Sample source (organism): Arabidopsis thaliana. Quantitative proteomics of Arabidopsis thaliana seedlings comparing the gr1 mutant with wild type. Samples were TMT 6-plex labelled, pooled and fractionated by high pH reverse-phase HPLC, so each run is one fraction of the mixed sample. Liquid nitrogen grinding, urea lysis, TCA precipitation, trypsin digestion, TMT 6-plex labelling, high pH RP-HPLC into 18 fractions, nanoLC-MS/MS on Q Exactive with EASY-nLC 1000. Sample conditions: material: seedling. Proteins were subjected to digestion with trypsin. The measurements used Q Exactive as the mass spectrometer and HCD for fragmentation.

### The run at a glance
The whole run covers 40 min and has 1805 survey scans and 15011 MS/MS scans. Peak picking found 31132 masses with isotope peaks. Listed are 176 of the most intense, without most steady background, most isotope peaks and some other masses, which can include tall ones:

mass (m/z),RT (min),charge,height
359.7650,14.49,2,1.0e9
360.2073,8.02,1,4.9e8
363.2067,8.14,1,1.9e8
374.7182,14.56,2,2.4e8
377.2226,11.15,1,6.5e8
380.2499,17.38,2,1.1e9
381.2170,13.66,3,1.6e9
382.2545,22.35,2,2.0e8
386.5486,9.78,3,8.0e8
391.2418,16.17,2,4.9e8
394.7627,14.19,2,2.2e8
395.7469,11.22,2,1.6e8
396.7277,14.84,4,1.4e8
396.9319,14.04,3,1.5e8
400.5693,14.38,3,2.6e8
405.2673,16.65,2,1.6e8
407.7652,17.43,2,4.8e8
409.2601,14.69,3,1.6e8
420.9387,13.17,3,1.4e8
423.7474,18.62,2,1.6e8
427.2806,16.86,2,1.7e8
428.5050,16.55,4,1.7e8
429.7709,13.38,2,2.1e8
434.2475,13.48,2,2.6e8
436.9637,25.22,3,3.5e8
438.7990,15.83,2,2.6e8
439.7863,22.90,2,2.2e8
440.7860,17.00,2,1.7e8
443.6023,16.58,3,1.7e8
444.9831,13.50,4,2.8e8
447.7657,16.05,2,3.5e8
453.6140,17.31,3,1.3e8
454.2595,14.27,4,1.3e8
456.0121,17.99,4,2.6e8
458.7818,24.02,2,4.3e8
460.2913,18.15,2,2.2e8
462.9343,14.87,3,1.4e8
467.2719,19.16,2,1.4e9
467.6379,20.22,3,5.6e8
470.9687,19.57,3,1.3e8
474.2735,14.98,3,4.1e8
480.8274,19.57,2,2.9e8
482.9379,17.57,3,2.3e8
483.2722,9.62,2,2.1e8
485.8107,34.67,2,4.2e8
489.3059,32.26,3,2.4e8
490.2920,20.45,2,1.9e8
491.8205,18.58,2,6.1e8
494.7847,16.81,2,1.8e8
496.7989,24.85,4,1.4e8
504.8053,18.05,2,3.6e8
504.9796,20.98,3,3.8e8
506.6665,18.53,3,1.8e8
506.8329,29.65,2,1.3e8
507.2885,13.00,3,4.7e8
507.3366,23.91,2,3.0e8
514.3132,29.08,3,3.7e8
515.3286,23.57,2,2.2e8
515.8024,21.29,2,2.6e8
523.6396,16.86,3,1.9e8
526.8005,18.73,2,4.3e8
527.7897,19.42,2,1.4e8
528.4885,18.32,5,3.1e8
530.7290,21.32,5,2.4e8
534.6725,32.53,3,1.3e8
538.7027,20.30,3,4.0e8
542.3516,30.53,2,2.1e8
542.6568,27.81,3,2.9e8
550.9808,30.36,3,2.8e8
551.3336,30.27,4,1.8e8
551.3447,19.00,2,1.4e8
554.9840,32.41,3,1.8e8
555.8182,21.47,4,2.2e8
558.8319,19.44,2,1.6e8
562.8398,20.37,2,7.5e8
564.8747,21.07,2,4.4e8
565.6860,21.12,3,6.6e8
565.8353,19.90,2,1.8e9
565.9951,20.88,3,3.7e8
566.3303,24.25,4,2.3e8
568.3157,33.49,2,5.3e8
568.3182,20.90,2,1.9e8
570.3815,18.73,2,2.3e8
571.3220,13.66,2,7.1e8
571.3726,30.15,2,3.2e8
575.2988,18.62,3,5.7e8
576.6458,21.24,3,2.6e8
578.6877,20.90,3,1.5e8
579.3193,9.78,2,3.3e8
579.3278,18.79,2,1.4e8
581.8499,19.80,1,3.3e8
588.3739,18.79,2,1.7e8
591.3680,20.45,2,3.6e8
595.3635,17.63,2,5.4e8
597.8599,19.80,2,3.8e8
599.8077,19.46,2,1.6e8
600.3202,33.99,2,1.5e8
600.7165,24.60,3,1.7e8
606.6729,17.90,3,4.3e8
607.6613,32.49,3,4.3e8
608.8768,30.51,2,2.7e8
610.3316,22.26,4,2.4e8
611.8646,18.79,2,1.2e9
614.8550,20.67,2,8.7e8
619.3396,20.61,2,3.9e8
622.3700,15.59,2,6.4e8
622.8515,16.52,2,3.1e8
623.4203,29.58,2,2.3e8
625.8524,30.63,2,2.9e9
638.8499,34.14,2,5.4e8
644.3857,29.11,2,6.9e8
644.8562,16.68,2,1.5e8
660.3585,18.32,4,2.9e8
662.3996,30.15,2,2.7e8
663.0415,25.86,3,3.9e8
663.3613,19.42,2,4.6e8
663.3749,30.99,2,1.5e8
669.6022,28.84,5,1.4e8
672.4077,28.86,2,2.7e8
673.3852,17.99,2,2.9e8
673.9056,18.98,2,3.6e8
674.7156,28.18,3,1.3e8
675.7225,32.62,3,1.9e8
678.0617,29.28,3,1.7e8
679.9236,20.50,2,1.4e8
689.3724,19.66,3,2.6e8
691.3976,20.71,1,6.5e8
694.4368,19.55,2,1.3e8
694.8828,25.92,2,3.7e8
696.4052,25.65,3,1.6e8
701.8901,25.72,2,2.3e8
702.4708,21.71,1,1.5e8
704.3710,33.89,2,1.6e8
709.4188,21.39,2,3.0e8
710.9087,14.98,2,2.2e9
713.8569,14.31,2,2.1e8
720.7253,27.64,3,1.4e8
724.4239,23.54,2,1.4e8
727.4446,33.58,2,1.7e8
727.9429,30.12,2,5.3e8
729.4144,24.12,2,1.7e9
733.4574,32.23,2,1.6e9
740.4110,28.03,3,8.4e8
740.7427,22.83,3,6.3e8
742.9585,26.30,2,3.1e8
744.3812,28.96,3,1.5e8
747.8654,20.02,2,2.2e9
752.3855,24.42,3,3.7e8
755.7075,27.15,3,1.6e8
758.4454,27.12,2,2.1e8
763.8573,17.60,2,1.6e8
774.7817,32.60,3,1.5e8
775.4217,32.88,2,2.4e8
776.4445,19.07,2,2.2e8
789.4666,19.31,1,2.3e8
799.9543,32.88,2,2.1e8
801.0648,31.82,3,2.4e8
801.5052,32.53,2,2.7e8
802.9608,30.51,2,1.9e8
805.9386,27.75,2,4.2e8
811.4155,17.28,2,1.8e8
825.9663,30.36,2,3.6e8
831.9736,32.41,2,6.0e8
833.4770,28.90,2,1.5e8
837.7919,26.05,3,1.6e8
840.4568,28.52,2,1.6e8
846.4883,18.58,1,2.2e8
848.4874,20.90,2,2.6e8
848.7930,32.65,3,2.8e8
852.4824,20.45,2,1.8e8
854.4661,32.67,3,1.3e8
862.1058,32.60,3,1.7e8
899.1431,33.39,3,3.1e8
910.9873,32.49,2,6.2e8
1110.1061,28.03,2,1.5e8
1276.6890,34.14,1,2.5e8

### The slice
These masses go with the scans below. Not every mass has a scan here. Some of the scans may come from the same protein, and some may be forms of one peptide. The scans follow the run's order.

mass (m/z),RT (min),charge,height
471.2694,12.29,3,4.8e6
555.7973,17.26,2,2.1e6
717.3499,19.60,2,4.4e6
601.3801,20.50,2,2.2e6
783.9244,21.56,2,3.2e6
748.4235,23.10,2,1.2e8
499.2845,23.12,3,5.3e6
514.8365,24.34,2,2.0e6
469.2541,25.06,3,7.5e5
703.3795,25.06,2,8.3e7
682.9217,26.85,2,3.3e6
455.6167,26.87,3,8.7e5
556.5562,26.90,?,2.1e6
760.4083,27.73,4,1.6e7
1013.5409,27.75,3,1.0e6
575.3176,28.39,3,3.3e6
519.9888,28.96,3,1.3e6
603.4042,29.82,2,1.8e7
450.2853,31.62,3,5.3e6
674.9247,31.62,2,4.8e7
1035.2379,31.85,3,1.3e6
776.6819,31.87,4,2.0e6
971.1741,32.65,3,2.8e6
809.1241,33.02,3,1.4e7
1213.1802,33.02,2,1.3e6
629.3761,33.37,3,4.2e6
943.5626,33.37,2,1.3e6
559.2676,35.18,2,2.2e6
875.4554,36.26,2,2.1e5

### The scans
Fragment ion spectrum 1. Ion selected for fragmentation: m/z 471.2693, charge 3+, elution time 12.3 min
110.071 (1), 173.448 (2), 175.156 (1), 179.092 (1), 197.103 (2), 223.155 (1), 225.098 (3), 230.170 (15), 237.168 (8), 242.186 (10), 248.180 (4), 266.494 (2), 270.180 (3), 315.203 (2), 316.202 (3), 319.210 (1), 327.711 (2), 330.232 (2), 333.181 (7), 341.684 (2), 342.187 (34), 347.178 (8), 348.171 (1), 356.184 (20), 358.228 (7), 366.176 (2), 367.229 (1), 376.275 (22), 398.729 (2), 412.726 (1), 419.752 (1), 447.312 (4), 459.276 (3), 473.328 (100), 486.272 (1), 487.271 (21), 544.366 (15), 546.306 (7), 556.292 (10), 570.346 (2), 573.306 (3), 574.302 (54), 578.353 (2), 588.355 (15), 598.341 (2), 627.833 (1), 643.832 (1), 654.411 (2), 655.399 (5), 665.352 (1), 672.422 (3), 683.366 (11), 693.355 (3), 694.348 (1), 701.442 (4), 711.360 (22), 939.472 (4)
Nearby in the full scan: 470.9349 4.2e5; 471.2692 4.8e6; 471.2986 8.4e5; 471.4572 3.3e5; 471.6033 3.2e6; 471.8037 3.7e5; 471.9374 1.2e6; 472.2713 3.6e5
Leading candidate: [TMT6plex]-QESHIDPK[TMT6plex] (99%)
Protein: Calcium-binding EF hand family protein (ATEH1, Q9LM78)
Peaks accounted for: 473.328 y2, 574.302 b3, 376.275 y1, 711.360 b4, 487.271 b2, 356.184 b4²⁺, 230.170 intact tag, 588.355 y3, 683.366 a4, 556.292 b3-H2O, 347.178 b4-H2O²⁺, 237.168 y2²⁺, 546.306 a3, 358.228 b1, 701.442 y4, 939.472 b6, 459.276 a2, 693.355 b4-H2O, 225.098 int. SH, 197.103 int. SH-CO, 570.346 y3-H2O, 366.176 int. HID, 330.232 a1, 412.726 b5²⁺, 110.071 imm(H), 419.752 y5²⁺

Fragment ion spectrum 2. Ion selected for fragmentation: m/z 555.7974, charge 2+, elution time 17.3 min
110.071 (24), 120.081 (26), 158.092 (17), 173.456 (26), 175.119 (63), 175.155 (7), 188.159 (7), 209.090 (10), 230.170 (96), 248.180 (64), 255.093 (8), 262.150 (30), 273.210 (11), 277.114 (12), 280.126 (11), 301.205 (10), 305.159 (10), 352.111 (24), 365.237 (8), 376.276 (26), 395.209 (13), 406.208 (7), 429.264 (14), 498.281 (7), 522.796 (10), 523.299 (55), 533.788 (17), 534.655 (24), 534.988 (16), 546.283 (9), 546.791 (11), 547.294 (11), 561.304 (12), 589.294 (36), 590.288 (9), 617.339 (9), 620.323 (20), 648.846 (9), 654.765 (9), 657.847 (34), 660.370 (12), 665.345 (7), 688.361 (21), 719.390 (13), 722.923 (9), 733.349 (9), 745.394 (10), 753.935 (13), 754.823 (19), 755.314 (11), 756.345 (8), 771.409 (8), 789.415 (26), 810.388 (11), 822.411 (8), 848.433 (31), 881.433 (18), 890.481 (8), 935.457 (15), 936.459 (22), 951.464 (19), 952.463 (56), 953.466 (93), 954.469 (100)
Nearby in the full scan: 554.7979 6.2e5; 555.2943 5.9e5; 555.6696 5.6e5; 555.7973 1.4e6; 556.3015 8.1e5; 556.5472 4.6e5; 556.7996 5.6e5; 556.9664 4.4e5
Leading candidate: [TMT6plex]-AQC[Carbamidomethyl]VTFR (99%)
Protein: Peroxidase 67 (PER67, Q9LVL2)
Peaks accounted for: 230.170 intact tag, 175.119 y1, 589.294 b3, 120.081 imm(F), 789.415 b5, 688.361 b4, 158.092 y1-NH3, 429.264 b2, 561.304 a3, 660.370 a4, 810.388 y6, 547.294 p-H2O²⁺ isotope, 546.791 p-H2O²⁺, 273.210 a1, 301.205 b1, 305.159 y2-NH3, 406.208 y3-NH3

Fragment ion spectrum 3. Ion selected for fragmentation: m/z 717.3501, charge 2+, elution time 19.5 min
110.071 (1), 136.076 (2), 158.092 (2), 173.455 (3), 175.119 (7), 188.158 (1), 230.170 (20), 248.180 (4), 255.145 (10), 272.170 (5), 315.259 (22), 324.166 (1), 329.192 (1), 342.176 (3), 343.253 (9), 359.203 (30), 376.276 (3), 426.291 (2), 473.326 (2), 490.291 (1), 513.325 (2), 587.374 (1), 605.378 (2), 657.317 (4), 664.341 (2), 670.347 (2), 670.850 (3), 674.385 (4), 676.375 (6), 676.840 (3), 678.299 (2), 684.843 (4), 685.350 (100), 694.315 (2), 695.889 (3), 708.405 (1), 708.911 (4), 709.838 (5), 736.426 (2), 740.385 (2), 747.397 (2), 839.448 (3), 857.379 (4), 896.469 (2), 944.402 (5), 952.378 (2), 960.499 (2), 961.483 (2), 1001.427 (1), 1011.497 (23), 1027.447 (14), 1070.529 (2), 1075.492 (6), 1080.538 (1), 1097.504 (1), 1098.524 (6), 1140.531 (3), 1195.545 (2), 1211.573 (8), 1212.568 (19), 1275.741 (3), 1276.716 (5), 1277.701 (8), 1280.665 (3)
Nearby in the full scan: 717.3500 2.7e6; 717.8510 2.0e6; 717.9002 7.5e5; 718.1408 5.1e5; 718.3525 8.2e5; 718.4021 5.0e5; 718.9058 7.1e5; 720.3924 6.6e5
Leading candidate: [TMT6plex]-IM[Oxidation]SYYGDSPR (99%)
Protein: 4-hydroxy-3-methylbut-2-en-1-yl diphosphate synthase (ferredoxin), chloroplastic (ISPG, F4K0E8)
Peaks accounted for: 685.350 p-CH4SO²⁺, 359.203 y3, 1011.497 b7-CH4SO, 315.259 a1, 230.170 intact tag, 1027.447 y9-CH4SO, 255.145 y2-NH3, 343.253 b1, 175.119 y1, 1098.524 b8-CH4SO, 1075.492 b7, 272.170 y2, 944.402 y8, 857.379 y7, 839.448 b5-CH4SO, 342.176 y3-NH3, 136.076 imm(Y), 513.325 b3-CH4SO, 740.385 b4, 426.291 b2-CH4SO, 896.469 b6-CH4SO, 158.092 y1-NH3, 694.315 y6, 490.291 b2

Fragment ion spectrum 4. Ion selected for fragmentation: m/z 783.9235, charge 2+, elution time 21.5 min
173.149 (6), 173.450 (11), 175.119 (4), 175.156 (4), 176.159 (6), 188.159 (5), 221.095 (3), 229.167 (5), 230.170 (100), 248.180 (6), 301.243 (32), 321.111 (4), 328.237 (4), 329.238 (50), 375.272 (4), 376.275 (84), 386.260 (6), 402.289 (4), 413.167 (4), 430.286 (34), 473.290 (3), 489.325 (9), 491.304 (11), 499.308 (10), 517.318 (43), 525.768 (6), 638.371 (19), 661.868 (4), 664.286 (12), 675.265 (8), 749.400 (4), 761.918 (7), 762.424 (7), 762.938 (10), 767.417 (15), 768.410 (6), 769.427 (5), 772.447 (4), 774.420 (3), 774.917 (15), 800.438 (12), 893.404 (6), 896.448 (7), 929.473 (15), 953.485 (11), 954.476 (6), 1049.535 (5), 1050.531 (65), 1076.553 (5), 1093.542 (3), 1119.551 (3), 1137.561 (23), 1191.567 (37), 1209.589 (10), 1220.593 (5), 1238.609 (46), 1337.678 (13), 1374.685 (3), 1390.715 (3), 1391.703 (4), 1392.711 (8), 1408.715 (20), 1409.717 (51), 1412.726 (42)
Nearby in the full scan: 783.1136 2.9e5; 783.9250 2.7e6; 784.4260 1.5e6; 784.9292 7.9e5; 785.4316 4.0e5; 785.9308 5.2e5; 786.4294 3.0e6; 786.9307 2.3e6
Leading candidate: [TMT6plex]-VTSPGEEFDK[TMT6plex] (99%)
Protein: Phenylalanine ammonia-lyase 1 (PAL1, P35510)
Peaks accounted for: 230.170 intact tag, 376.275 y1, 1050.531 y7, 329.238 b1, 1238.609 y9, 517.318 b3, 1191.567 b9, 430.286 b2, 301.243 a1, 1137.561 y8, 638.371 y3, 767.417 y4, 774.917 p-H2O²⁺, 929.473 b7, 800.438 b6, 953.485 y6, 491.304 y2, 499.308 b3-H2O, 489.325 a3, 675.265 int. PGEEFD, 896.448 y5, 525.768 y7²⁺, 1220.593 y9-H2O, 1076.553 b8, 413.167 int. PGEE, 402.289 a2, 749.400 y4-H2O, 473.290 y2-H2O, 1119.551 y8-H2O

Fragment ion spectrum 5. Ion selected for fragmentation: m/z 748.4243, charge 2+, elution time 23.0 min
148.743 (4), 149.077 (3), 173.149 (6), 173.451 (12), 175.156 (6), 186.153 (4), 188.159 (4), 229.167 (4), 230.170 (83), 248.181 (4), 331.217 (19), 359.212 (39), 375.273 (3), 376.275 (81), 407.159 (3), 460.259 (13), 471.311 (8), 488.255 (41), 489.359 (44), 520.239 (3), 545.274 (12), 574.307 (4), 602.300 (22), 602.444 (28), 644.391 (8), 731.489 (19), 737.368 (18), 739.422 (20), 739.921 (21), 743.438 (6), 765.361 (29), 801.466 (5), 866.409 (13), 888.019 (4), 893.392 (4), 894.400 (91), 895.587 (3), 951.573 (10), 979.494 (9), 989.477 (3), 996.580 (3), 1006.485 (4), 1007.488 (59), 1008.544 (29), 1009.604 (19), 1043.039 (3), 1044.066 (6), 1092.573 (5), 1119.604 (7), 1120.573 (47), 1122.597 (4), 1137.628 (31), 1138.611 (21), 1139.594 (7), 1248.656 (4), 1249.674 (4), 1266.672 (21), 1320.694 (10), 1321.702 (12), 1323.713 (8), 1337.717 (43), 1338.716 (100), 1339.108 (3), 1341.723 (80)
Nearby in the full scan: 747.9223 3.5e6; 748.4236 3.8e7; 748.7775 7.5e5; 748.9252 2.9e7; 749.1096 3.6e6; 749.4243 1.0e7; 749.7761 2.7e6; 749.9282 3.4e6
Leading candidate: [TMT6plex]-EEGGYEIIK[TMT6plex] (99%)
Protein: Glutamine synthetase cytosolic isozyme 1-1 (GLN1-1, Q56WN1) (or a close relative)
Peaks accounted for: 894.400 b6, 230.170 intact tag, 376.275 y1, 1007.488 b7, 1120.573 b8, 489.359 y2, 488.255 b2, 359.212 b1, 1137.628 y8, 765.361 b5, 602.444 y3, 602.300 b4, 739.921 p-H2O²⁺ isotope, 739.422 p-H2O²⁺, 731.489 y4, 331.217 a1, 737.368 a5, 866.409 a6, 460.259 a2, 545.274 b3, 951.573 y6, 979.494 a7, 1092.573 a8, 574.307 a4, 407.159 int. EGGY, 989.477 b7-H2O

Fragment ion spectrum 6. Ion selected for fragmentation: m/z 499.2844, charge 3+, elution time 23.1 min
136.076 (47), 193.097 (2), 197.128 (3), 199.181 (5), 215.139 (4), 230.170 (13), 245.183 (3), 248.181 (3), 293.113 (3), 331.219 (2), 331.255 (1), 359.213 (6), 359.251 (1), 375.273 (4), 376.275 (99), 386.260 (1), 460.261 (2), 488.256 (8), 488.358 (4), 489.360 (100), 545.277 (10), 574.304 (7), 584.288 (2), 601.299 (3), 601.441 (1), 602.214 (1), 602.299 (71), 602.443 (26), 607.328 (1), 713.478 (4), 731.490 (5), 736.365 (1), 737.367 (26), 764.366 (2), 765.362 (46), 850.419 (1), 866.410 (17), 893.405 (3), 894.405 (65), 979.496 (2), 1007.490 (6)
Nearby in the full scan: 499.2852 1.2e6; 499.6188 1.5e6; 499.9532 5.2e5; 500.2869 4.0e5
The same neutral mass as scan 5, at another charge and at about the same time. The peaks in common include that scan's b4, b5, b6, b7, y1, y2, y3 and y4.
Leading candidate: [TMT6plex]-EEGGYEIIK[TMT6plex] (99%)
Protein: Glutamine synthetase cytosolic isozyme 1-1 (GLN1-1, Q56WN1) (or a close relative)
Peaks accounted for: 489.360 y2, 376.275 y1, 602.299 b4, 894.405 b6, 136.076 imm(Y), 765.362 b5, 602.443 y3, 737.367 a5, 866.410 a6, 230.170 intact tag, 545.277 b3, 488.256 b2, 574.304 a4, 359.213 b1, 1007.490 b7, 731.490 y4, 713.478 y4-H2O, 245.183 y2²⁺, 293.113 int. YE, 460.261 a2, 331.219 a1, 584.288 b4-H2O, 979.496 a7, 359.251 y1-NH3

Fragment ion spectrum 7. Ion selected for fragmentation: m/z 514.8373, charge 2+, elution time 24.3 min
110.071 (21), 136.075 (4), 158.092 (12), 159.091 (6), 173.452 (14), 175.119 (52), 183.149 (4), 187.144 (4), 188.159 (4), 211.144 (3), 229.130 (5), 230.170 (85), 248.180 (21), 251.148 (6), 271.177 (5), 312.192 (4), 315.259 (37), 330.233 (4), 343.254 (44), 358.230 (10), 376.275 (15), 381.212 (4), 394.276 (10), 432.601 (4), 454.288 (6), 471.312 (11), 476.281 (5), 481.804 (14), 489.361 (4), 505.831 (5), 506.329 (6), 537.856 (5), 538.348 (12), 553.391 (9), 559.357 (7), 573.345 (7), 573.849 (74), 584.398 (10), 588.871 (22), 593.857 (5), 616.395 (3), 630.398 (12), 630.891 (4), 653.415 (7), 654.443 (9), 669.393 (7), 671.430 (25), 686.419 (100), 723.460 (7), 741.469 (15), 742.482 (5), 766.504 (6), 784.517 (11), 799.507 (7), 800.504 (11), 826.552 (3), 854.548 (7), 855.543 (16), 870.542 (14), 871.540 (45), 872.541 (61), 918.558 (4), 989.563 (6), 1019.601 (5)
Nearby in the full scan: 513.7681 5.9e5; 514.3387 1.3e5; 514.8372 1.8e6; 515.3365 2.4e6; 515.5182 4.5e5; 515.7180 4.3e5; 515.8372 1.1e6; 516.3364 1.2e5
Leading candidate: [TMT6plex]-IPITSLR (30%) or [TMT6plex]-IPLTSLR (30%)
Mass alone cannot separate the I and L versions.
Protein: F-box protein At3g19470 (At3g19470, Q8LCE9) (or a close relative), if the peptide is right
Peaks accounted for (top candidate): 686.419 y6, 230.170 intact tag, 175.119 y1, 343.254 b1, 315.259 a1, 741.469 b5, 158.092 y1-NH3, 654.443 b4, 553.391 b3, 669.393 y6-NH3, 854.548 b6, 723.460 b5-H2O, 476.281 y4, 271.177 y2-NH3, 505.831 p-H2O²⁺, 312.192 int. PIT

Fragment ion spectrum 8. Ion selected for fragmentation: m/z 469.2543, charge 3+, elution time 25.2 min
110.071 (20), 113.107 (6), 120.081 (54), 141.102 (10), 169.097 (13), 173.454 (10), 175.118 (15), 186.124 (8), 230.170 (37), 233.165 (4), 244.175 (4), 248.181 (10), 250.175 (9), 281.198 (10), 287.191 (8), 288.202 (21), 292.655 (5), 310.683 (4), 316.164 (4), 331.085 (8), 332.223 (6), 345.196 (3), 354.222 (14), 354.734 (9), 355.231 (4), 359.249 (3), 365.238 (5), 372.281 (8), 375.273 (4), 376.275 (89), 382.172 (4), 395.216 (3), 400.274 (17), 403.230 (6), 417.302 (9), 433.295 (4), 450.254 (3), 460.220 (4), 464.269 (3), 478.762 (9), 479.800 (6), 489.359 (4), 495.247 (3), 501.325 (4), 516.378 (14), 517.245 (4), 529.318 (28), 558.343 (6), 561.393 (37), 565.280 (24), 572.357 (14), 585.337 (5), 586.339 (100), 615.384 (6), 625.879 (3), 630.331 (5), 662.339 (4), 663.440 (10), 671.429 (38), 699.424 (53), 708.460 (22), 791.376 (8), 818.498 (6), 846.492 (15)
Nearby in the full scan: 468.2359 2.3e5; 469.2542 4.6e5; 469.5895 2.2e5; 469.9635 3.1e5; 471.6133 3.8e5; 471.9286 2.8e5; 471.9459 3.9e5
Leading candidate: [TMT6plex]-GYDPEVIDIR (90%)
Protein: Pyruvate dehydrogenase E1 component subunit beta-2, chloroplastic (PDH-E1 BETA, Q9C6Z3) (or a close relative)
Peaks accounted for: 230.170 intact tag, 565.280 b3, 288.202 y2, 175.118 y1, 287.191 b1, 791.376 b5, 615.384 y5, 403.230 y3, 662.339 b4, 450.254 b2

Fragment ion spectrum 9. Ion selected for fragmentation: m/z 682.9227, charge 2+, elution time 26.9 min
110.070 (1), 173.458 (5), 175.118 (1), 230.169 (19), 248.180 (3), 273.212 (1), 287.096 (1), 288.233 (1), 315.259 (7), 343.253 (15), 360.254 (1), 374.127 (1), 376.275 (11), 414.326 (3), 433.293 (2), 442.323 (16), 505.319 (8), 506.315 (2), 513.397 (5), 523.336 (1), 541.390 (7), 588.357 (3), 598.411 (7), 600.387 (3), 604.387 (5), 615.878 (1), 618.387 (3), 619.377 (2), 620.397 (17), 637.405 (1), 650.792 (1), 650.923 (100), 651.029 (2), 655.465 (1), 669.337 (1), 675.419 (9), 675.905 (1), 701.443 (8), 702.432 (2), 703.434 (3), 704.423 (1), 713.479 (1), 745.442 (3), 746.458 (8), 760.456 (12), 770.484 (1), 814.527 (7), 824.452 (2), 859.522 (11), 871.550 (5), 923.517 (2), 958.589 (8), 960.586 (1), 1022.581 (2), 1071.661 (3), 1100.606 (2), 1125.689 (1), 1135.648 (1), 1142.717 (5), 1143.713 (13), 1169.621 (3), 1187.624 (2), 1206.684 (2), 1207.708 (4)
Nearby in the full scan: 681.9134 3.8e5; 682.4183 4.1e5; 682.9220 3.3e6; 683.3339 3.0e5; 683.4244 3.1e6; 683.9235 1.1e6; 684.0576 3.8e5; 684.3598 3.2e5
Leading candidate: [TMT6plex]-LVVGM[Oxidation]PFK[TMT6plex] (99%)
Protein: 4-hydroxy-3-methylbut-2-en-1-yl diphosphate synthase (ferredoxin), chloroplastic (ISPG, F4K0E8)
Peaks accounted for: 650.923 p-CH4SO²⁺, 230.169 intact tag, 620.397 y3, 442.323 b2, 343.253 b1, 760.456 y5-CH4SO, 376.275 y1, 859.522 y6-CH4SO, 958.589 y7-CH4SO, 315.259 a1, 541.390 b3, 598.411 b4, 513.397 a3, 703.434 y4-CH4SO, 414.326 a2, 745.442 b5, 923.517 y6, 824.452 y5, 1022.581 y7, 506.315 y2-NH3, 523.336 y2

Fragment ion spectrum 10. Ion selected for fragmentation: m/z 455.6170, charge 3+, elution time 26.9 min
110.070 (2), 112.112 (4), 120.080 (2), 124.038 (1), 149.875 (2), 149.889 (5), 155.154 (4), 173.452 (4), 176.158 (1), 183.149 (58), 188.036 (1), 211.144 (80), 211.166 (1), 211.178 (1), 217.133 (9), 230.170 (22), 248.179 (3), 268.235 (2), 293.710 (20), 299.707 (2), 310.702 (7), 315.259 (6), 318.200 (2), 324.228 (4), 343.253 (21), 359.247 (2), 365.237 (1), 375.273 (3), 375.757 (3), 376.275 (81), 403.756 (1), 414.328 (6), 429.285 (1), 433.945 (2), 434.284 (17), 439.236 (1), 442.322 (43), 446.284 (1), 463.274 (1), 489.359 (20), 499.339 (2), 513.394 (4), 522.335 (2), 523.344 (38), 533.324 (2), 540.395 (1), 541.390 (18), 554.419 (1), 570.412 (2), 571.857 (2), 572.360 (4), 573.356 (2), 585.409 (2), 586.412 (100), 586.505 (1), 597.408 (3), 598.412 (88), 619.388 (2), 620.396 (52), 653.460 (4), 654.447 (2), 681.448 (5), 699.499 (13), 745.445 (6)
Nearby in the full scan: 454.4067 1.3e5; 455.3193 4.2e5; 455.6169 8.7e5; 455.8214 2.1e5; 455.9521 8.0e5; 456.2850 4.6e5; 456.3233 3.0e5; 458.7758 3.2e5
The same neutral mass as scan 9, at another charge and at about the same time. Recurring here: scan 9's b1, b2, b3, b4, b5, y1, y2 and y3.
Leading candidate: [TMT6plex]-LVVGM[Oxidation]PFK[TMT6plex] (99%)
Protein: 4-hydroxy-3-methylbut-2-en-1-yl diphosphate synthase (ferredoxin), chloroplastic (ISPG, F4K0E8)
Peaks accounted for: 598.412 b4, 376.275 y1, 620.396 y3, 442.322 b2, 523.344 y2, 230.170 intact tag, 343.253 b1, 541.390 b3, 434.284 p-CH4SO³⁺, 310.702 y3²⁺, 745.445 b5, 414.328 a2, 315.259 a1, 681.448 b5-CH4SO, 513.394 a3, 120.080 imm(F), 359.247 y1-NH3

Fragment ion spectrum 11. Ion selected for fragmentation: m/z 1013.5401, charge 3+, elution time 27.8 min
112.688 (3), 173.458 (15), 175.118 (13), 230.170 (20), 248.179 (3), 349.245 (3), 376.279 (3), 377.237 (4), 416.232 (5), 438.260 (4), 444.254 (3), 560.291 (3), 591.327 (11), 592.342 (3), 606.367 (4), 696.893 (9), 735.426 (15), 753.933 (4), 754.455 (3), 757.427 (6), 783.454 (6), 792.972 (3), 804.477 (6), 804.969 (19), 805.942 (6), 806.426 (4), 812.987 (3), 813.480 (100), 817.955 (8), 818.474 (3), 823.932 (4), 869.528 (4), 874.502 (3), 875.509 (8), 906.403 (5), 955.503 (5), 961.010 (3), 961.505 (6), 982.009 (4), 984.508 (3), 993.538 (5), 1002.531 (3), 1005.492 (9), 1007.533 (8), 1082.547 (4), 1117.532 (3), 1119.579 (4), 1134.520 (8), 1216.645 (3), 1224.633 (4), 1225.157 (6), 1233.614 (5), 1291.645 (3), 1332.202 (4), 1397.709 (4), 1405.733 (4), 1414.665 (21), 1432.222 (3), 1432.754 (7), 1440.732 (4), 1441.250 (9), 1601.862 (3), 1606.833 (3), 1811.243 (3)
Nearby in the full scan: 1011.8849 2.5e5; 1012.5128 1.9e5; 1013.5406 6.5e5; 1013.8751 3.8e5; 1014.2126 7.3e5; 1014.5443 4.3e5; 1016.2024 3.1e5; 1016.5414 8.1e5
Leading candidate: [TMT6plex]-FVDISK[TMT6plex]EDLELGDEDEVK[TMT6plex]DR (90%)
Protein: Heat shock protein 90-5, chloroplastic (HSP90-5, Q9SIF2)
Peaks accounted for: 230.170 intact tag, 175.118 y1, 591.327 b3, 696.893 b8²⁺, 1007.533 p-H2O³⁺, 817.955 b10²⁺, 875.509 y5, 1432.754 b19²⁺, 377.237 b1, 438.260 y5²⁺, 1082.547 b15²⁺, 1224.633 y17²⁺, 823.932 y12²⁺, 1119.579 y7, 1291.645 y9, 874.502 b11²⁺, 560.291 y7²⁺, 349.245 a1

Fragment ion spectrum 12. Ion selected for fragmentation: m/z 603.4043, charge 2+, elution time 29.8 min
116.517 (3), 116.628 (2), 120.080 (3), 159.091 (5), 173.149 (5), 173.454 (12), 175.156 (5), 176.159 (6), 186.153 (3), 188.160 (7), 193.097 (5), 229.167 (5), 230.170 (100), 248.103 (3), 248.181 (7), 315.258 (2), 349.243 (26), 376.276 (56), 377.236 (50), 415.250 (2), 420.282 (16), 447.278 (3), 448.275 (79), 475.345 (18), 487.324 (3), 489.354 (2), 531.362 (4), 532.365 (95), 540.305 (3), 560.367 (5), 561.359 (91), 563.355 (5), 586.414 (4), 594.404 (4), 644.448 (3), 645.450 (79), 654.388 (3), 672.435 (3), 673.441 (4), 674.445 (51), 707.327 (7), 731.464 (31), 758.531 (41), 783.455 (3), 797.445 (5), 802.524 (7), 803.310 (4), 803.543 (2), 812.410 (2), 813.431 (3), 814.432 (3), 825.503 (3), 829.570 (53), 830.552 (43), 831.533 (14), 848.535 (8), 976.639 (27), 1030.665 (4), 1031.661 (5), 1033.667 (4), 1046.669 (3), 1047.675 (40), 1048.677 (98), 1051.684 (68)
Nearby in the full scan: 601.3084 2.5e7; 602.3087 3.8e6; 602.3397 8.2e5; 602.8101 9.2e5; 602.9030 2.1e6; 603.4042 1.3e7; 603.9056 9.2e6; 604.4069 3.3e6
Leading candidate: [TMT6plex]-FAIIGVK[TMT6plex] (99%)
Protein: Fatty-acid-binding protein 3, chloroplastic (FAP3, Q9C8L2)
Peaks accounted for: 230.170 intact tag, 532.365 y3, 561.359 b3, 448.275 b2, 645.450 y4, 376.276 y1, 829.570 y6, 674.445 b4, 377.236 b1, 758.531 y5, 731.464 b5, 349.243 a1, 475.345 y2, 420.282 a2, 594.404 p-H2O²⁺, 120.080 imm(F)

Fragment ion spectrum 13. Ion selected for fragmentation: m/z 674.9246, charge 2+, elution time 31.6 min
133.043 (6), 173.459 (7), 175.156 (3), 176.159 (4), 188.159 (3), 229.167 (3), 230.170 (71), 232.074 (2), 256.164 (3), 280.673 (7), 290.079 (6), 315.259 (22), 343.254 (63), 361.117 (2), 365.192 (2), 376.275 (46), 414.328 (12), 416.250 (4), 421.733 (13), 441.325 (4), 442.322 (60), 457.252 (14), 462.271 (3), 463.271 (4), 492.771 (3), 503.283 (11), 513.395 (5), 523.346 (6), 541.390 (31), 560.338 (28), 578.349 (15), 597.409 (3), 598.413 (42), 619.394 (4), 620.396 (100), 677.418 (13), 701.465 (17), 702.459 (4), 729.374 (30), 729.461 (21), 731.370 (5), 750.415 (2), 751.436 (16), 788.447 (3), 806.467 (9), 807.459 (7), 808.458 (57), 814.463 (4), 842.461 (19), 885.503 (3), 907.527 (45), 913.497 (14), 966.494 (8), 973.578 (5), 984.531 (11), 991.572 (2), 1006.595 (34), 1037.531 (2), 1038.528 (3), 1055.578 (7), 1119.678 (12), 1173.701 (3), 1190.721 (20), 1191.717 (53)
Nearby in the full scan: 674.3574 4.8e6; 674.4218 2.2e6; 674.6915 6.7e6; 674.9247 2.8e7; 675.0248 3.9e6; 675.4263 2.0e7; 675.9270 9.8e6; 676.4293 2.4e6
Against scan 10, this peptide measures about 15.99 Da lighter. Recurring here: that scan's b1, b2, b3, b4, y1, y2 and y3.
Leading candidate: [TMT6plex]-LVVGMPFK[TMT6plex] (99%)
Protein: 4-hydroxy-3-methylbut-2-en-1-yl diphosphate synthase (ferredoxin), chloroplastic (ISPG, F4K0E8)
Peaks accounted for: 620.396 y3, 230.170 intact tag, 343.254 b1, 442.322 b2, 808.458 y5, 376.275 y1, 907.527 y6, 598.413 b4, 1006.595 y7, 541.390 b3, 315.259 a1, 751.436 y4, 414.328 a2, 523.346 y2, 513.395 a3, 973.578 b7, 256.164 int. VVG

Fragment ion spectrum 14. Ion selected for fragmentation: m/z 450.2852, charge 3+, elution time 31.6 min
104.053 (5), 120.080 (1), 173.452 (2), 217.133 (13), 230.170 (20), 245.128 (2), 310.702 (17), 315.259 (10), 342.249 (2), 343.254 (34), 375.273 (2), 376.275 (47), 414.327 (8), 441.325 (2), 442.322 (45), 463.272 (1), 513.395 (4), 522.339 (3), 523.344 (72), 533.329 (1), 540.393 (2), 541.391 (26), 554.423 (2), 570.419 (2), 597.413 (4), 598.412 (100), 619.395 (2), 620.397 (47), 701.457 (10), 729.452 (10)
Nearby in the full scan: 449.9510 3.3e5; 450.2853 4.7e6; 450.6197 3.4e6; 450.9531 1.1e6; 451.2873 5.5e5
The same neutral mass as scan 13, in a different charge state and at about the same time. Shared peaks include scan 13's b1, b2, b3, b4, y1, y2 and y3.
Leading candidate: [TMT6plex]-LVVGMPFK[TMT6plex] (99%)
Protein: 4-hydroxy-3-methylbut-2-en-1-yl diphosphate synthase (ferredoxin), chloroplastic (ISPG, F4K0E8)
Peaks accounted for: 598.412 b4, 523.344 y2, 376.275 y1, 620.397 y3, 442.322 b2, 343.254 b1, 541.391 b3, 230.170 intact tag, 310.702 y3²⁺, 217.133 int. PF-CO, 701.457 a5, 729.452 b5, 315.259 a1, 414.327 a2, 104.053 imm(M), 513.395 a3, 570.419 a4, 245.128 int. PF, 120.080 imm(F)

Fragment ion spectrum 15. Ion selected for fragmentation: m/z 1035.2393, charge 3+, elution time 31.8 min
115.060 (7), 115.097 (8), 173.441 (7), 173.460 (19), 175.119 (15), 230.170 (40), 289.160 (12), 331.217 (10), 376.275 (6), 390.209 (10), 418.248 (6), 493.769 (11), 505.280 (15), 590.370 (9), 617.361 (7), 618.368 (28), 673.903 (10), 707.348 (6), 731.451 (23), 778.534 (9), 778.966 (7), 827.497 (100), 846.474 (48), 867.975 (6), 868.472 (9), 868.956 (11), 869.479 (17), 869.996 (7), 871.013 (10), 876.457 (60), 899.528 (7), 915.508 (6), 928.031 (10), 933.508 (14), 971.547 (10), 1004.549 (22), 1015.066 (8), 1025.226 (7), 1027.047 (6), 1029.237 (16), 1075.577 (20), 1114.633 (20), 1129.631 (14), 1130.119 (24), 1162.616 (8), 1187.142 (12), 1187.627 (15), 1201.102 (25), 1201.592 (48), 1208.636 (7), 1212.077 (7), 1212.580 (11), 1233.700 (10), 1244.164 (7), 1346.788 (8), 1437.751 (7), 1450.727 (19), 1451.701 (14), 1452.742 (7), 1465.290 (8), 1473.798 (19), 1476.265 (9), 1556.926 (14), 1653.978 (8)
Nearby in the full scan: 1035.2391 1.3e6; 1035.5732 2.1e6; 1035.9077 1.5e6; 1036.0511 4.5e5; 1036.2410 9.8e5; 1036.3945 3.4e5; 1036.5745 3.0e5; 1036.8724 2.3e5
Leading candidate: [TMT6plex]-TSSLIDSAASSGGSPPILK[TMT6plex]PLFESQR (99%)
Protein: Exportin-2 (CAS, Q9ZPY7)
Peaks accounted for: 827.497 y12²⁺, 876.457 y7, 846.474 b6, 230.170 intact tag, 618.368 b4, 731.451 b5, 1004.549 b8, 1114.633 b19²⁺, 1075.577 b9, 1450.727 b14, 1029.237 p-H2O³⁺, 175.119 y1, 505.280 b3, 933.508 b7, 1129.631 y20²⁺, 1556.926 y11, 1187.142 y21²⁺, 673.903 y9²⁺, 971.547 y16²⁺, 331.217 b1, 1233.700 y8, 928.031 y15²⁺, 390.209 y3, 871.013 y13²⁺, 778.534 int. PPILK[TMT6plex], 590.370 a4, 1465.290 b25²⁺, 1015.066 y17²⁺, 1653.978 y12, 1346.788 y9, 1162.616 b10, 617.361 y8²⁺, 899.528 y14²⁺, 778.966 y11²⁺, 418.248 b2, 915.508 b7-H2O

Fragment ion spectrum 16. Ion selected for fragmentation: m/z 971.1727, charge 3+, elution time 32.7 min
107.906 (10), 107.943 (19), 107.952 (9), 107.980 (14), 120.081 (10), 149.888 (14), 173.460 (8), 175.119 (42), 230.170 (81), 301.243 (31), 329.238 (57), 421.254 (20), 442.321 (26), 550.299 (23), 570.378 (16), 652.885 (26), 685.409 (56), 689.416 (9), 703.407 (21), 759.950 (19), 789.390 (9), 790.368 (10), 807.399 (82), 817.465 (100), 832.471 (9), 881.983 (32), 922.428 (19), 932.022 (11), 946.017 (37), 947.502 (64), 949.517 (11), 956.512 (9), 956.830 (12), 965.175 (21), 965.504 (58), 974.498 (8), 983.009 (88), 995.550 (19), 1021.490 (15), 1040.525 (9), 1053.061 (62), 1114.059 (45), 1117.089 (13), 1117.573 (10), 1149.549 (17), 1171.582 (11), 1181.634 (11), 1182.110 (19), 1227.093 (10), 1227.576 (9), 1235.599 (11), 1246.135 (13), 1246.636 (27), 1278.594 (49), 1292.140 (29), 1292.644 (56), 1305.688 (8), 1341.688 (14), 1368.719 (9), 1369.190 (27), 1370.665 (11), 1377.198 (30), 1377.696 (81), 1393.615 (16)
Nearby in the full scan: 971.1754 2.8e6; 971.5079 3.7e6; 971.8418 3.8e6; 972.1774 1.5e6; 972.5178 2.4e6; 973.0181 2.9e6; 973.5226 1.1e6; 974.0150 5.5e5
Leading candidate: [TMT6plex]-VLQDFDK[TMT6plex]TLDEQVDQEEFVR (99%)
Protein: Sodium/calcium exchanger NCL (NCL, Q8L636)
Peaks accounted for: 817.465 b10²⁺, 983.009 y14²⁺, 807.399 y6, 230.170 intact tag, 947.502 b6, 1053.061 b14²⁺, 965.504 p-NH3³⁺, 329.238 b1, 1292.644 y19²⁺ isotope, 685.409 b4, 1278.594 y10, 1114.059 y16²⁺, 175.119 y1, 946.017 b12²⁺, 881.983 b11²⁺, 301.243 a1, 1292.140 y19²⁺, 1369.190 b19²⁺, 1246.636 b17²⁺ isotope, 652.885 b7²⁺, 442.321 b2, 550.299 y4, 703.407 b8²⁺, 965.175 p-H2O³⁺, 421.254 y3, 759.950 b9²⁺, 922.428 y7, 995.550 b13²⁺, 1149.549 y9, 570.378 b3, 1393.615 y11, 1021.490 y8, 1246.135 b17²⁺, 1117.089 b15²⁺, 1235.599 y18²⁺, 1171.582 y17²⁺, 790.368 y6-NH3, 120.081 imm(F), 1227.093 y18-NH3²⁺, 1040.525 y15²⁺, 789.390 y6-H2O, 832.471 b5, 974.498 y14-NH3²⁺

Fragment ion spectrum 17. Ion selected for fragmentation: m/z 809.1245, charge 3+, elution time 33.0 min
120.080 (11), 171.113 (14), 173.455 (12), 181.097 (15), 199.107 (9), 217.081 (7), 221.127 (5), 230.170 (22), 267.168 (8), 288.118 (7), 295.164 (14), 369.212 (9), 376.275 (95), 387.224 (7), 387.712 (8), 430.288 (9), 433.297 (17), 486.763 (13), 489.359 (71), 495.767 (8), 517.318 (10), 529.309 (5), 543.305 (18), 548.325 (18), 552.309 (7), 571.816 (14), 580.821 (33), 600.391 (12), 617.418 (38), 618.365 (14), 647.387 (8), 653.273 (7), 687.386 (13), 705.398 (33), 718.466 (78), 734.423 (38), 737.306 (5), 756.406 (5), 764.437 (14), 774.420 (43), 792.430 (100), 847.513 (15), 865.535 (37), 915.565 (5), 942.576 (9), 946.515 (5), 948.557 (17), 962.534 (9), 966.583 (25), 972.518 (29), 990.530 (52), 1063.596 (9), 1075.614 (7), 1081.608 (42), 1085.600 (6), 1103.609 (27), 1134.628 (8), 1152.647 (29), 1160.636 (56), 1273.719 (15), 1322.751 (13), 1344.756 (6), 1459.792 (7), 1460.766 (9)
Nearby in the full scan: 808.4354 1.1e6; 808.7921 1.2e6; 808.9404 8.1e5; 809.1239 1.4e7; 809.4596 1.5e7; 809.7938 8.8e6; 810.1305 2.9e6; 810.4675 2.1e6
Leading candidate: [TMT6plex]-SLSTSSPTLGLADTFTQLK[TMT6plex] (99%)
Protein: Tryptophan synthase alpha chain, chloroplastic (TSA1, Q42529)
Peaks accounted for: 792.430 b6, 376.275 y1, 718.466 y4, 489.359 y2, 1160.636 b10, 990.530 b8, 774.420 b6-H2O, 1081.608 y7, 617.418 y3, 865.535 y5, 705.398 b5, 972.518 b8-H2O, 1152.647 y8, 1103.609 b9, 966.583 y6, 230.170 intact tag, 1273.719 b11, 181.097 int. PT-H2O, 618.365 b4, 171.113 int. LG, 764.437 a6, 1322.751 y10, 687.386 b5-H2O, 600.391 y3-NH3, 120.080 imm(F), 517.318 b3, 1063.596 y7-H2O, 369.212 int. PTLG, 962.534 a8, 199.107 int. PT, 430.288 b2, 1134.628 y8-H2O, 1459.792 b13, 217.081 int. DT, 288.118 int. ADT, 1075.614 a9, 1344.756 b12, 1085.600 b9-H2O, 946.515 y16-NH3²⁺

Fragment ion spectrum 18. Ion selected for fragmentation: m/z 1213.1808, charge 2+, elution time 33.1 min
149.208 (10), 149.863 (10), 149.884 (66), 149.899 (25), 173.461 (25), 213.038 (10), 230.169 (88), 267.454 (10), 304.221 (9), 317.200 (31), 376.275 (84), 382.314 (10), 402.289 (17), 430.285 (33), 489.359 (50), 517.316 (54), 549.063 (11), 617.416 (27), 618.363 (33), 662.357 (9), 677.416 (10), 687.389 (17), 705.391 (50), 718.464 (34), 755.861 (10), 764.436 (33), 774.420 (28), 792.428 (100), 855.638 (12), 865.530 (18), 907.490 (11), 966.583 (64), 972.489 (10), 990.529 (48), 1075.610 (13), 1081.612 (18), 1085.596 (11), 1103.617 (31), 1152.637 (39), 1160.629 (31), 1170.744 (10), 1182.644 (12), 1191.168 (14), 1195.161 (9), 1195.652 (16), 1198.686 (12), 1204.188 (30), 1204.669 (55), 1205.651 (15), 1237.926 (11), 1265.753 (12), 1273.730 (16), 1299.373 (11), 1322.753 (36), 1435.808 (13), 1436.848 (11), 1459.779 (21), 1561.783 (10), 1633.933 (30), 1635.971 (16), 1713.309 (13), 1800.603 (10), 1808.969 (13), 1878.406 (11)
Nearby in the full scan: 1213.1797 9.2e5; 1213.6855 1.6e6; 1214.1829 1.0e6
Same neutral mass as scan 17, at another charge and at about the same time. Recurring here: scan 17's y2, y3, y4, y5, y6, y7, y8 and y10.
Leading candidate: [TMT6plex]-SLSTSSPTLGLADTFTQLK[TMT6plex] (99%)
Protein: Tryptophan synthase alpha chain, chloroplastic (TSA1, Q42529)
Peaks accounted for: 792.428 b6, 230.169 intact tag, 376.275 y1, 966.583 y6, 1204.669 p-NH3²⁺, 517.316 b3, 705.391 b5, 489.359 y2, 990.529 b8, 1152.637 y8, 1322.753 y10, 718.464 y4, 618.363 b4, 764.436 a6, 430.285 b2, 317.200 b1, 1160.629 b10, 1103.617 b9, 1633.933 y13, 1204.188 p-H2O²⁺, 774.420 b6-H2O, 617.416 y3, 1459.779 b13, 865.530 y5, 1081.612 y7, 402.289 a2, 687.389 b5-H2O, 1273.730 b11, 1808.969 b16, 1075.610 a9, 1435.808 y11, 1085.596 b9-H2O

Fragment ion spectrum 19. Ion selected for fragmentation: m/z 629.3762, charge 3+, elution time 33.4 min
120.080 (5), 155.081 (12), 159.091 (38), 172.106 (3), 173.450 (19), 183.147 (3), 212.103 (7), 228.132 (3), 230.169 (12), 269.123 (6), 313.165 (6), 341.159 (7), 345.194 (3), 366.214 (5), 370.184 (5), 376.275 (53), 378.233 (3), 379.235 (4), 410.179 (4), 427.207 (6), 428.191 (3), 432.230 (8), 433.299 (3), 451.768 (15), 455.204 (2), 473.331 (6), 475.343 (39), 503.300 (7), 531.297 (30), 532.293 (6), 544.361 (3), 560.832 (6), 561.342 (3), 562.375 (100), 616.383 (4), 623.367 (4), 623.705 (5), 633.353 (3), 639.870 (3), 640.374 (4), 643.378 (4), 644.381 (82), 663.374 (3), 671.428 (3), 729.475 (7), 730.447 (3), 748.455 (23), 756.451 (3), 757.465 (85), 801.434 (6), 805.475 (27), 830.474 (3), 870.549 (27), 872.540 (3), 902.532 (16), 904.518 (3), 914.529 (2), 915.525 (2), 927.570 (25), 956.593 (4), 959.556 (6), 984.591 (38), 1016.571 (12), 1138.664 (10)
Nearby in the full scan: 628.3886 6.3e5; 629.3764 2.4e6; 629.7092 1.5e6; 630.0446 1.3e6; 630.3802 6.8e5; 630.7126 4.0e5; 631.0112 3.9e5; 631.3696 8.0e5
Leading candidate: [TMT6plex]-DSVLLLGGPGWSVK[TMT6plex] (99%)
Protein: Peroxidase 67 (PER67, Q9LVL2)
Peaks accounted for: 562.375 y3, 757.465 b5, 644.381 b4, 376.275 y1, 475.343 y2, 984.591 b8, 159.091 imm(W), 531.297 b3, 870.549 b6, 805.475 y5, 927.570 b7, 748.455 y4, 902.532 y6, 451.768 y6²⁺, 155.081 int. GP, 230.169 intact tag, 1016.571 y8, 1138.664 b10, 432.230 b2, 503.300 a3, 212.103 int. GGP, 341.159 int. PGW, 729.475 a5, 269.123 int. GGPG, 959.556 y7, 623.705 p-NH3³⁺, 366.214 y4-NH3²⁺, 956.593 a8, 616.383 a4, 623.367 p-H2O³⁺, 428.191 int. PGWS, 730.447 y4-H2O, 345.194 b1, 544.361 y3-H2O

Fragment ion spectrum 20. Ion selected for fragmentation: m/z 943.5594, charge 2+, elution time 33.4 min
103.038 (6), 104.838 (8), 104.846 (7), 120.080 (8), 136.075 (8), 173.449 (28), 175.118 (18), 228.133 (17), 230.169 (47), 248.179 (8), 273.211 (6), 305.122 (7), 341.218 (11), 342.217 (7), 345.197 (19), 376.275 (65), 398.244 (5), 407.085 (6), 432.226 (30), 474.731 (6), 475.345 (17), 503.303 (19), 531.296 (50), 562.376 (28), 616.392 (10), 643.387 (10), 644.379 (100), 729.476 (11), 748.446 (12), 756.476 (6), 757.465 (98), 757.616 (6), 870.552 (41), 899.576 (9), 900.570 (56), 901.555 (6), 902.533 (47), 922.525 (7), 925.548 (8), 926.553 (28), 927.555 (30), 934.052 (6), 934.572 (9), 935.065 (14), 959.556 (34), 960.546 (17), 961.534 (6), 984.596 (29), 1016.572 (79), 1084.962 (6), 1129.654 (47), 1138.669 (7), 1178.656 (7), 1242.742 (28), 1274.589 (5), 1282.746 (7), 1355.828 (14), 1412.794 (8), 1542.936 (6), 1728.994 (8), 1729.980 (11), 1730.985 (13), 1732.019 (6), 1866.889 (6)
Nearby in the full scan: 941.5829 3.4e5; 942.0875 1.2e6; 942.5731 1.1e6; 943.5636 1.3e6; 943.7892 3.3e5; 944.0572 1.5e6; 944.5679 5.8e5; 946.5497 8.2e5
The same neutral mass as scan 19, in a different charge state and at about the same time. The peaks in common include that scan's b10, y1, y2, y3, y4, y6, y7 and y8.
Leading candidate: [TMT6plex]-DSVLLLGGPGWSVK[TMT6plex] (99%)
Protein: Peroxidase 67 (PER67, Q9LVL2)
Peaks accounted for: 644.379 b4, 757.465 b5, 1016.572 y8, 376.275 y1, 531.296 b3, 230.169 intact tag, 902.533 y6, 1129.654 y9, 870.552 b6, 959.556 y7, 432.226 b2, 927.555 b7, 984.596 b8, 562.376 y3, 1242.742 y10, 345.197 b1, 503.303 a3, 228.133 int. LGG, 475.345 y2, 1355.828 y11, 935.065 p-NH3²⁺, 748.446 y4, 341.218 int. LLGG, 899.576 a7, 934.572 p-H2O²⁺, 1138.669 b10

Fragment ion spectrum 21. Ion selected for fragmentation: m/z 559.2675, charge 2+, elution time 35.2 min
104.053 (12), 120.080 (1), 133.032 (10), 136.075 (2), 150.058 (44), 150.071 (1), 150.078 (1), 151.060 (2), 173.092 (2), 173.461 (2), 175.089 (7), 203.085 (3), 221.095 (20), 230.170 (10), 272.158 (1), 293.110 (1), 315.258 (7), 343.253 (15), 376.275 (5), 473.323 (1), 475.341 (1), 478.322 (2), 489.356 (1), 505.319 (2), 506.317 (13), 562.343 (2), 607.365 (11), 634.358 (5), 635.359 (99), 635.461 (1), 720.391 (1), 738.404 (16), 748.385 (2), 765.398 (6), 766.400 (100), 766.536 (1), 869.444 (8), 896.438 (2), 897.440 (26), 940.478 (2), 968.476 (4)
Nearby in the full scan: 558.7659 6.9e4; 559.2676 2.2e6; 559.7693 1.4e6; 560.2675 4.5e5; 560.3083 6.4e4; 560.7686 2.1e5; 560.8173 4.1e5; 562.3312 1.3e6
Leading candidate: [TMT6plex]-IYEMMAM (99%)
Protein: Heat shock protein 90-5, chloroplastic (HSP90-5, Q9SIF2)
Peaks accounted for: 766.400 b4, 635.359 b3, 150.058 y1, 897.440 b5, 221.095 y2, 738.404 a4, 343.253 b1, 506.317 b2, 104.053 imm(M), 607.365 a3, 230.170 intact tag, 869.444 a5, 315.258 a1, 968.476 b6, 203.085 y2-H2O, 940.478 a6, 478.322 a2, 748.385 b4-H2O, 136.075 imm(Y), 151.060 y1 isotope, 293.110 int. YE

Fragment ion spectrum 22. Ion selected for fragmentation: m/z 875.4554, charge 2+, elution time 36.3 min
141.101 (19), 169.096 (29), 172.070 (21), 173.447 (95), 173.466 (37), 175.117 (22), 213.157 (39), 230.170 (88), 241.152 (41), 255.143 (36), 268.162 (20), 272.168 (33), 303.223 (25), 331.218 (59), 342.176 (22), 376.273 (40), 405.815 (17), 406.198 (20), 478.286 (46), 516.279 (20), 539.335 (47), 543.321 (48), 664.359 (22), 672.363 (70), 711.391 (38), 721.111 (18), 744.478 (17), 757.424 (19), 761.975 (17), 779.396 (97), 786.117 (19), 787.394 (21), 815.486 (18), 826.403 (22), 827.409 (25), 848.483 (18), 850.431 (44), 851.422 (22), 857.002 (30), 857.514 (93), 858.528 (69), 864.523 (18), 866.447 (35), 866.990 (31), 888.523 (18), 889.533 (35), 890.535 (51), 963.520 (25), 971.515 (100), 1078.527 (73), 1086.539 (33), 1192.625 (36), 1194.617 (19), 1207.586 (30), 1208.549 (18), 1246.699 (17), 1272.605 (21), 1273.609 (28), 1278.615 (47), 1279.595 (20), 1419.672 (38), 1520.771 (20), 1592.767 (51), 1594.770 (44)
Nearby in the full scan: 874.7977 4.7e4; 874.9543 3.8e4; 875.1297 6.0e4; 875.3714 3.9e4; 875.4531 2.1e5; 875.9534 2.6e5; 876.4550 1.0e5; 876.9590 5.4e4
Leading candidate: [TMT6plex]-TFWDALDEAISPR (99%)
Protein: Fatty-acid-binding protein 3, chloroplastic (FAP3, Q9C8L2)
Peaks accounted for: 971.515 y9, 779.396 b4, 230.170 intact tag, 1078.527 b7, 672.363 y6, 331.218 b1, 543.321 y5, 1278.615 b9, 478.286 b2, 850.431 b5, 1419.672 y12, 255.143 y2-NH3, 866.447 p-H2O²⁺, 272.168 y2, 1086.539 y10, 1207.586 b8, 1273.609 y11 isotope, 303.223 a1, 963.520 b6, 175.117 y1, 664.359 b3, 342.176 y3-NH3, 1272.605 y11, 787.394 y7

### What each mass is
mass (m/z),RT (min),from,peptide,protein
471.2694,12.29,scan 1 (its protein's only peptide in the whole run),[TMT6plex]-QESHIDPK[TMT6plex],ATEH1 (rests on one peptide)
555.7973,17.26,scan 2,[TMT6plex]-AQC[Carbamidomethyl]VTFR,PER67
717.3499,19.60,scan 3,[TMT6plex]-IM[Oxidation]SYYGDSPR,ISPG
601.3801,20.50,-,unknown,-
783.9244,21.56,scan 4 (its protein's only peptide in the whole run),[TMT6plex]-VTSPGEEFDK[TMT6plex],PAL1 (rests on one peptide)
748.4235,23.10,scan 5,[TMT6plex]-EEGGYEIIK[TMT6plex],GLN1-1 (or a close relative)
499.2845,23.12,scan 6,[TMT6plex]-EEGGYEIIK[TMT6plex],GLN1-1 (or a close relative)
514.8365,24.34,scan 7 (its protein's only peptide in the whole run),[TMT6plex]-IPITSLR (only a guess),"At3g19470 (or a close relative), if the peptide is right (rests on one peptide)"
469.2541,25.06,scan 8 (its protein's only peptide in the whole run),[TMT6plex]-GYDPEVIDIR,PDH-E1 BETA (or a close relative) (rests on one peptide)
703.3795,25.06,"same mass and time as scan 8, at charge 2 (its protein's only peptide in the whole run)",[TMT6plex]-GYDPEVIDIR,PDH-E1 BETA (or a close relative) (rests on one peptide)
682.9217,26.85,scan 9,[TMT6plex]-LVVGM[Oxidation]PFK[TMT6plex],ISPG
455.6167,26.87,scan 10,[TMT6plex]-LVVGM[Oxidation]PFK[TMT6plex],ISPG
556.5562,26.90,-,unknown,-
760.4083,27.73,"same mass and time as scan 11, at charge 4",[TMT6plex]-FVDISK[TMT6plex]EDLELGDEDEVK[TMT6plex]DR,HSP90-5
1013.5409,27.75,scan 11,[TMT6plex]-FVDISK[TMT6plex]EDLELGDEDEVK[TMT6plex]DR,HSP90-5
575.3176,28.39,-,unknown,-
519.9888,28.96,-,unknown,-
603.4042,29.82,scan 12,[TMT6plex]-FAIIGVK[TMT6plex],FAP3
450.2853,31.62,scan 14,[TMT6plex]-LVVGMPFK[TMT6plex],ISPG
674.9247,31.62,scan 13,[TMT6plex]-LVVGMPFK[TMT6plex],ISPG
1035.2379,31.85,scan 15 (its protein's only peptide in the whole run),[TMT6plex]-TSSLIDSAASSGGSPPILK[TMT6plex]PLFESQR,CAS (rests on one peptide)
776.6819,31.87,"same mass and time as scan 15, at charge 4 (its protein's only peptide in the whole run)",[TMT6plex]-TSSLIDSAASSGGSPPILK[TMT6plex]PLFESQR,CAS (rests on one peptide)
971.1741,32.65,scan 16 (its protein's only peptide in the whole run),[TMT6plex]-VLQDFDK[TMT6plex]TLDEQVDQEEFVR,NCL (rests on one peptide)
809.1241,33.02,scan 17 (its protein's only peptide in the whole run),[TMT6plex]-SLSTSSPTLGLADTFTQLK[TMT6plex],TSA1 (rests on one peptide)
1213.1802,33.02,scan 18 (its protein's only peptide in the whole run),[TMT6plex]-SLSTSSPTLGLADTFTQLK[TMT6plex],TSA1 (rests on one peptide)
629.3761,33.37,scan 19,[TMT6plex]-DSVLLLGGPGWSVK[TMT6plex],PER67
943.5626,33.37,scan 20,[TMT6plex]-DSVLLLGGPGWSVK[TMT6plex],PER67
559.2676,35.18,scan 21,[TMT6plex]-IYEMMAM,HSP90-5
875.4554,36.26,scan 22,[TMT6plex]-TFWDALDEAISPR,FAP3

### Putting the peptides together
- Scans 2, 19 and 20: 2 peptides of Peroxidase 67 (PER67, Q9LVL2). These scans cover residues 126-139 and 194-200 of its 316 residues.
- Scans 3, 9, 10, 13 and 14: 2 peptides of 4-hydroxy-3-methylbut-2-en-1-yl diphosphate synthase (ferredoxin), chloroplastic (ISPG, F4K0E8). These scans cover residues 246-255 and 437-444 of its 741 residues.
- Scans 11 and 21: 2 peptides of Heat shock protein 90-5, chloroplastic (HSP90-5, Q9SIF2). These scans cover residues 584-603 and 729-735 of its 780 residues.
- Scans 12 and 22: 2 peptides of Fatty-acid-binding protein 3, chloroplastic (FAP3, Q9C8L2). These scans cover residues 118-124 and 182-194 of its 287 residues.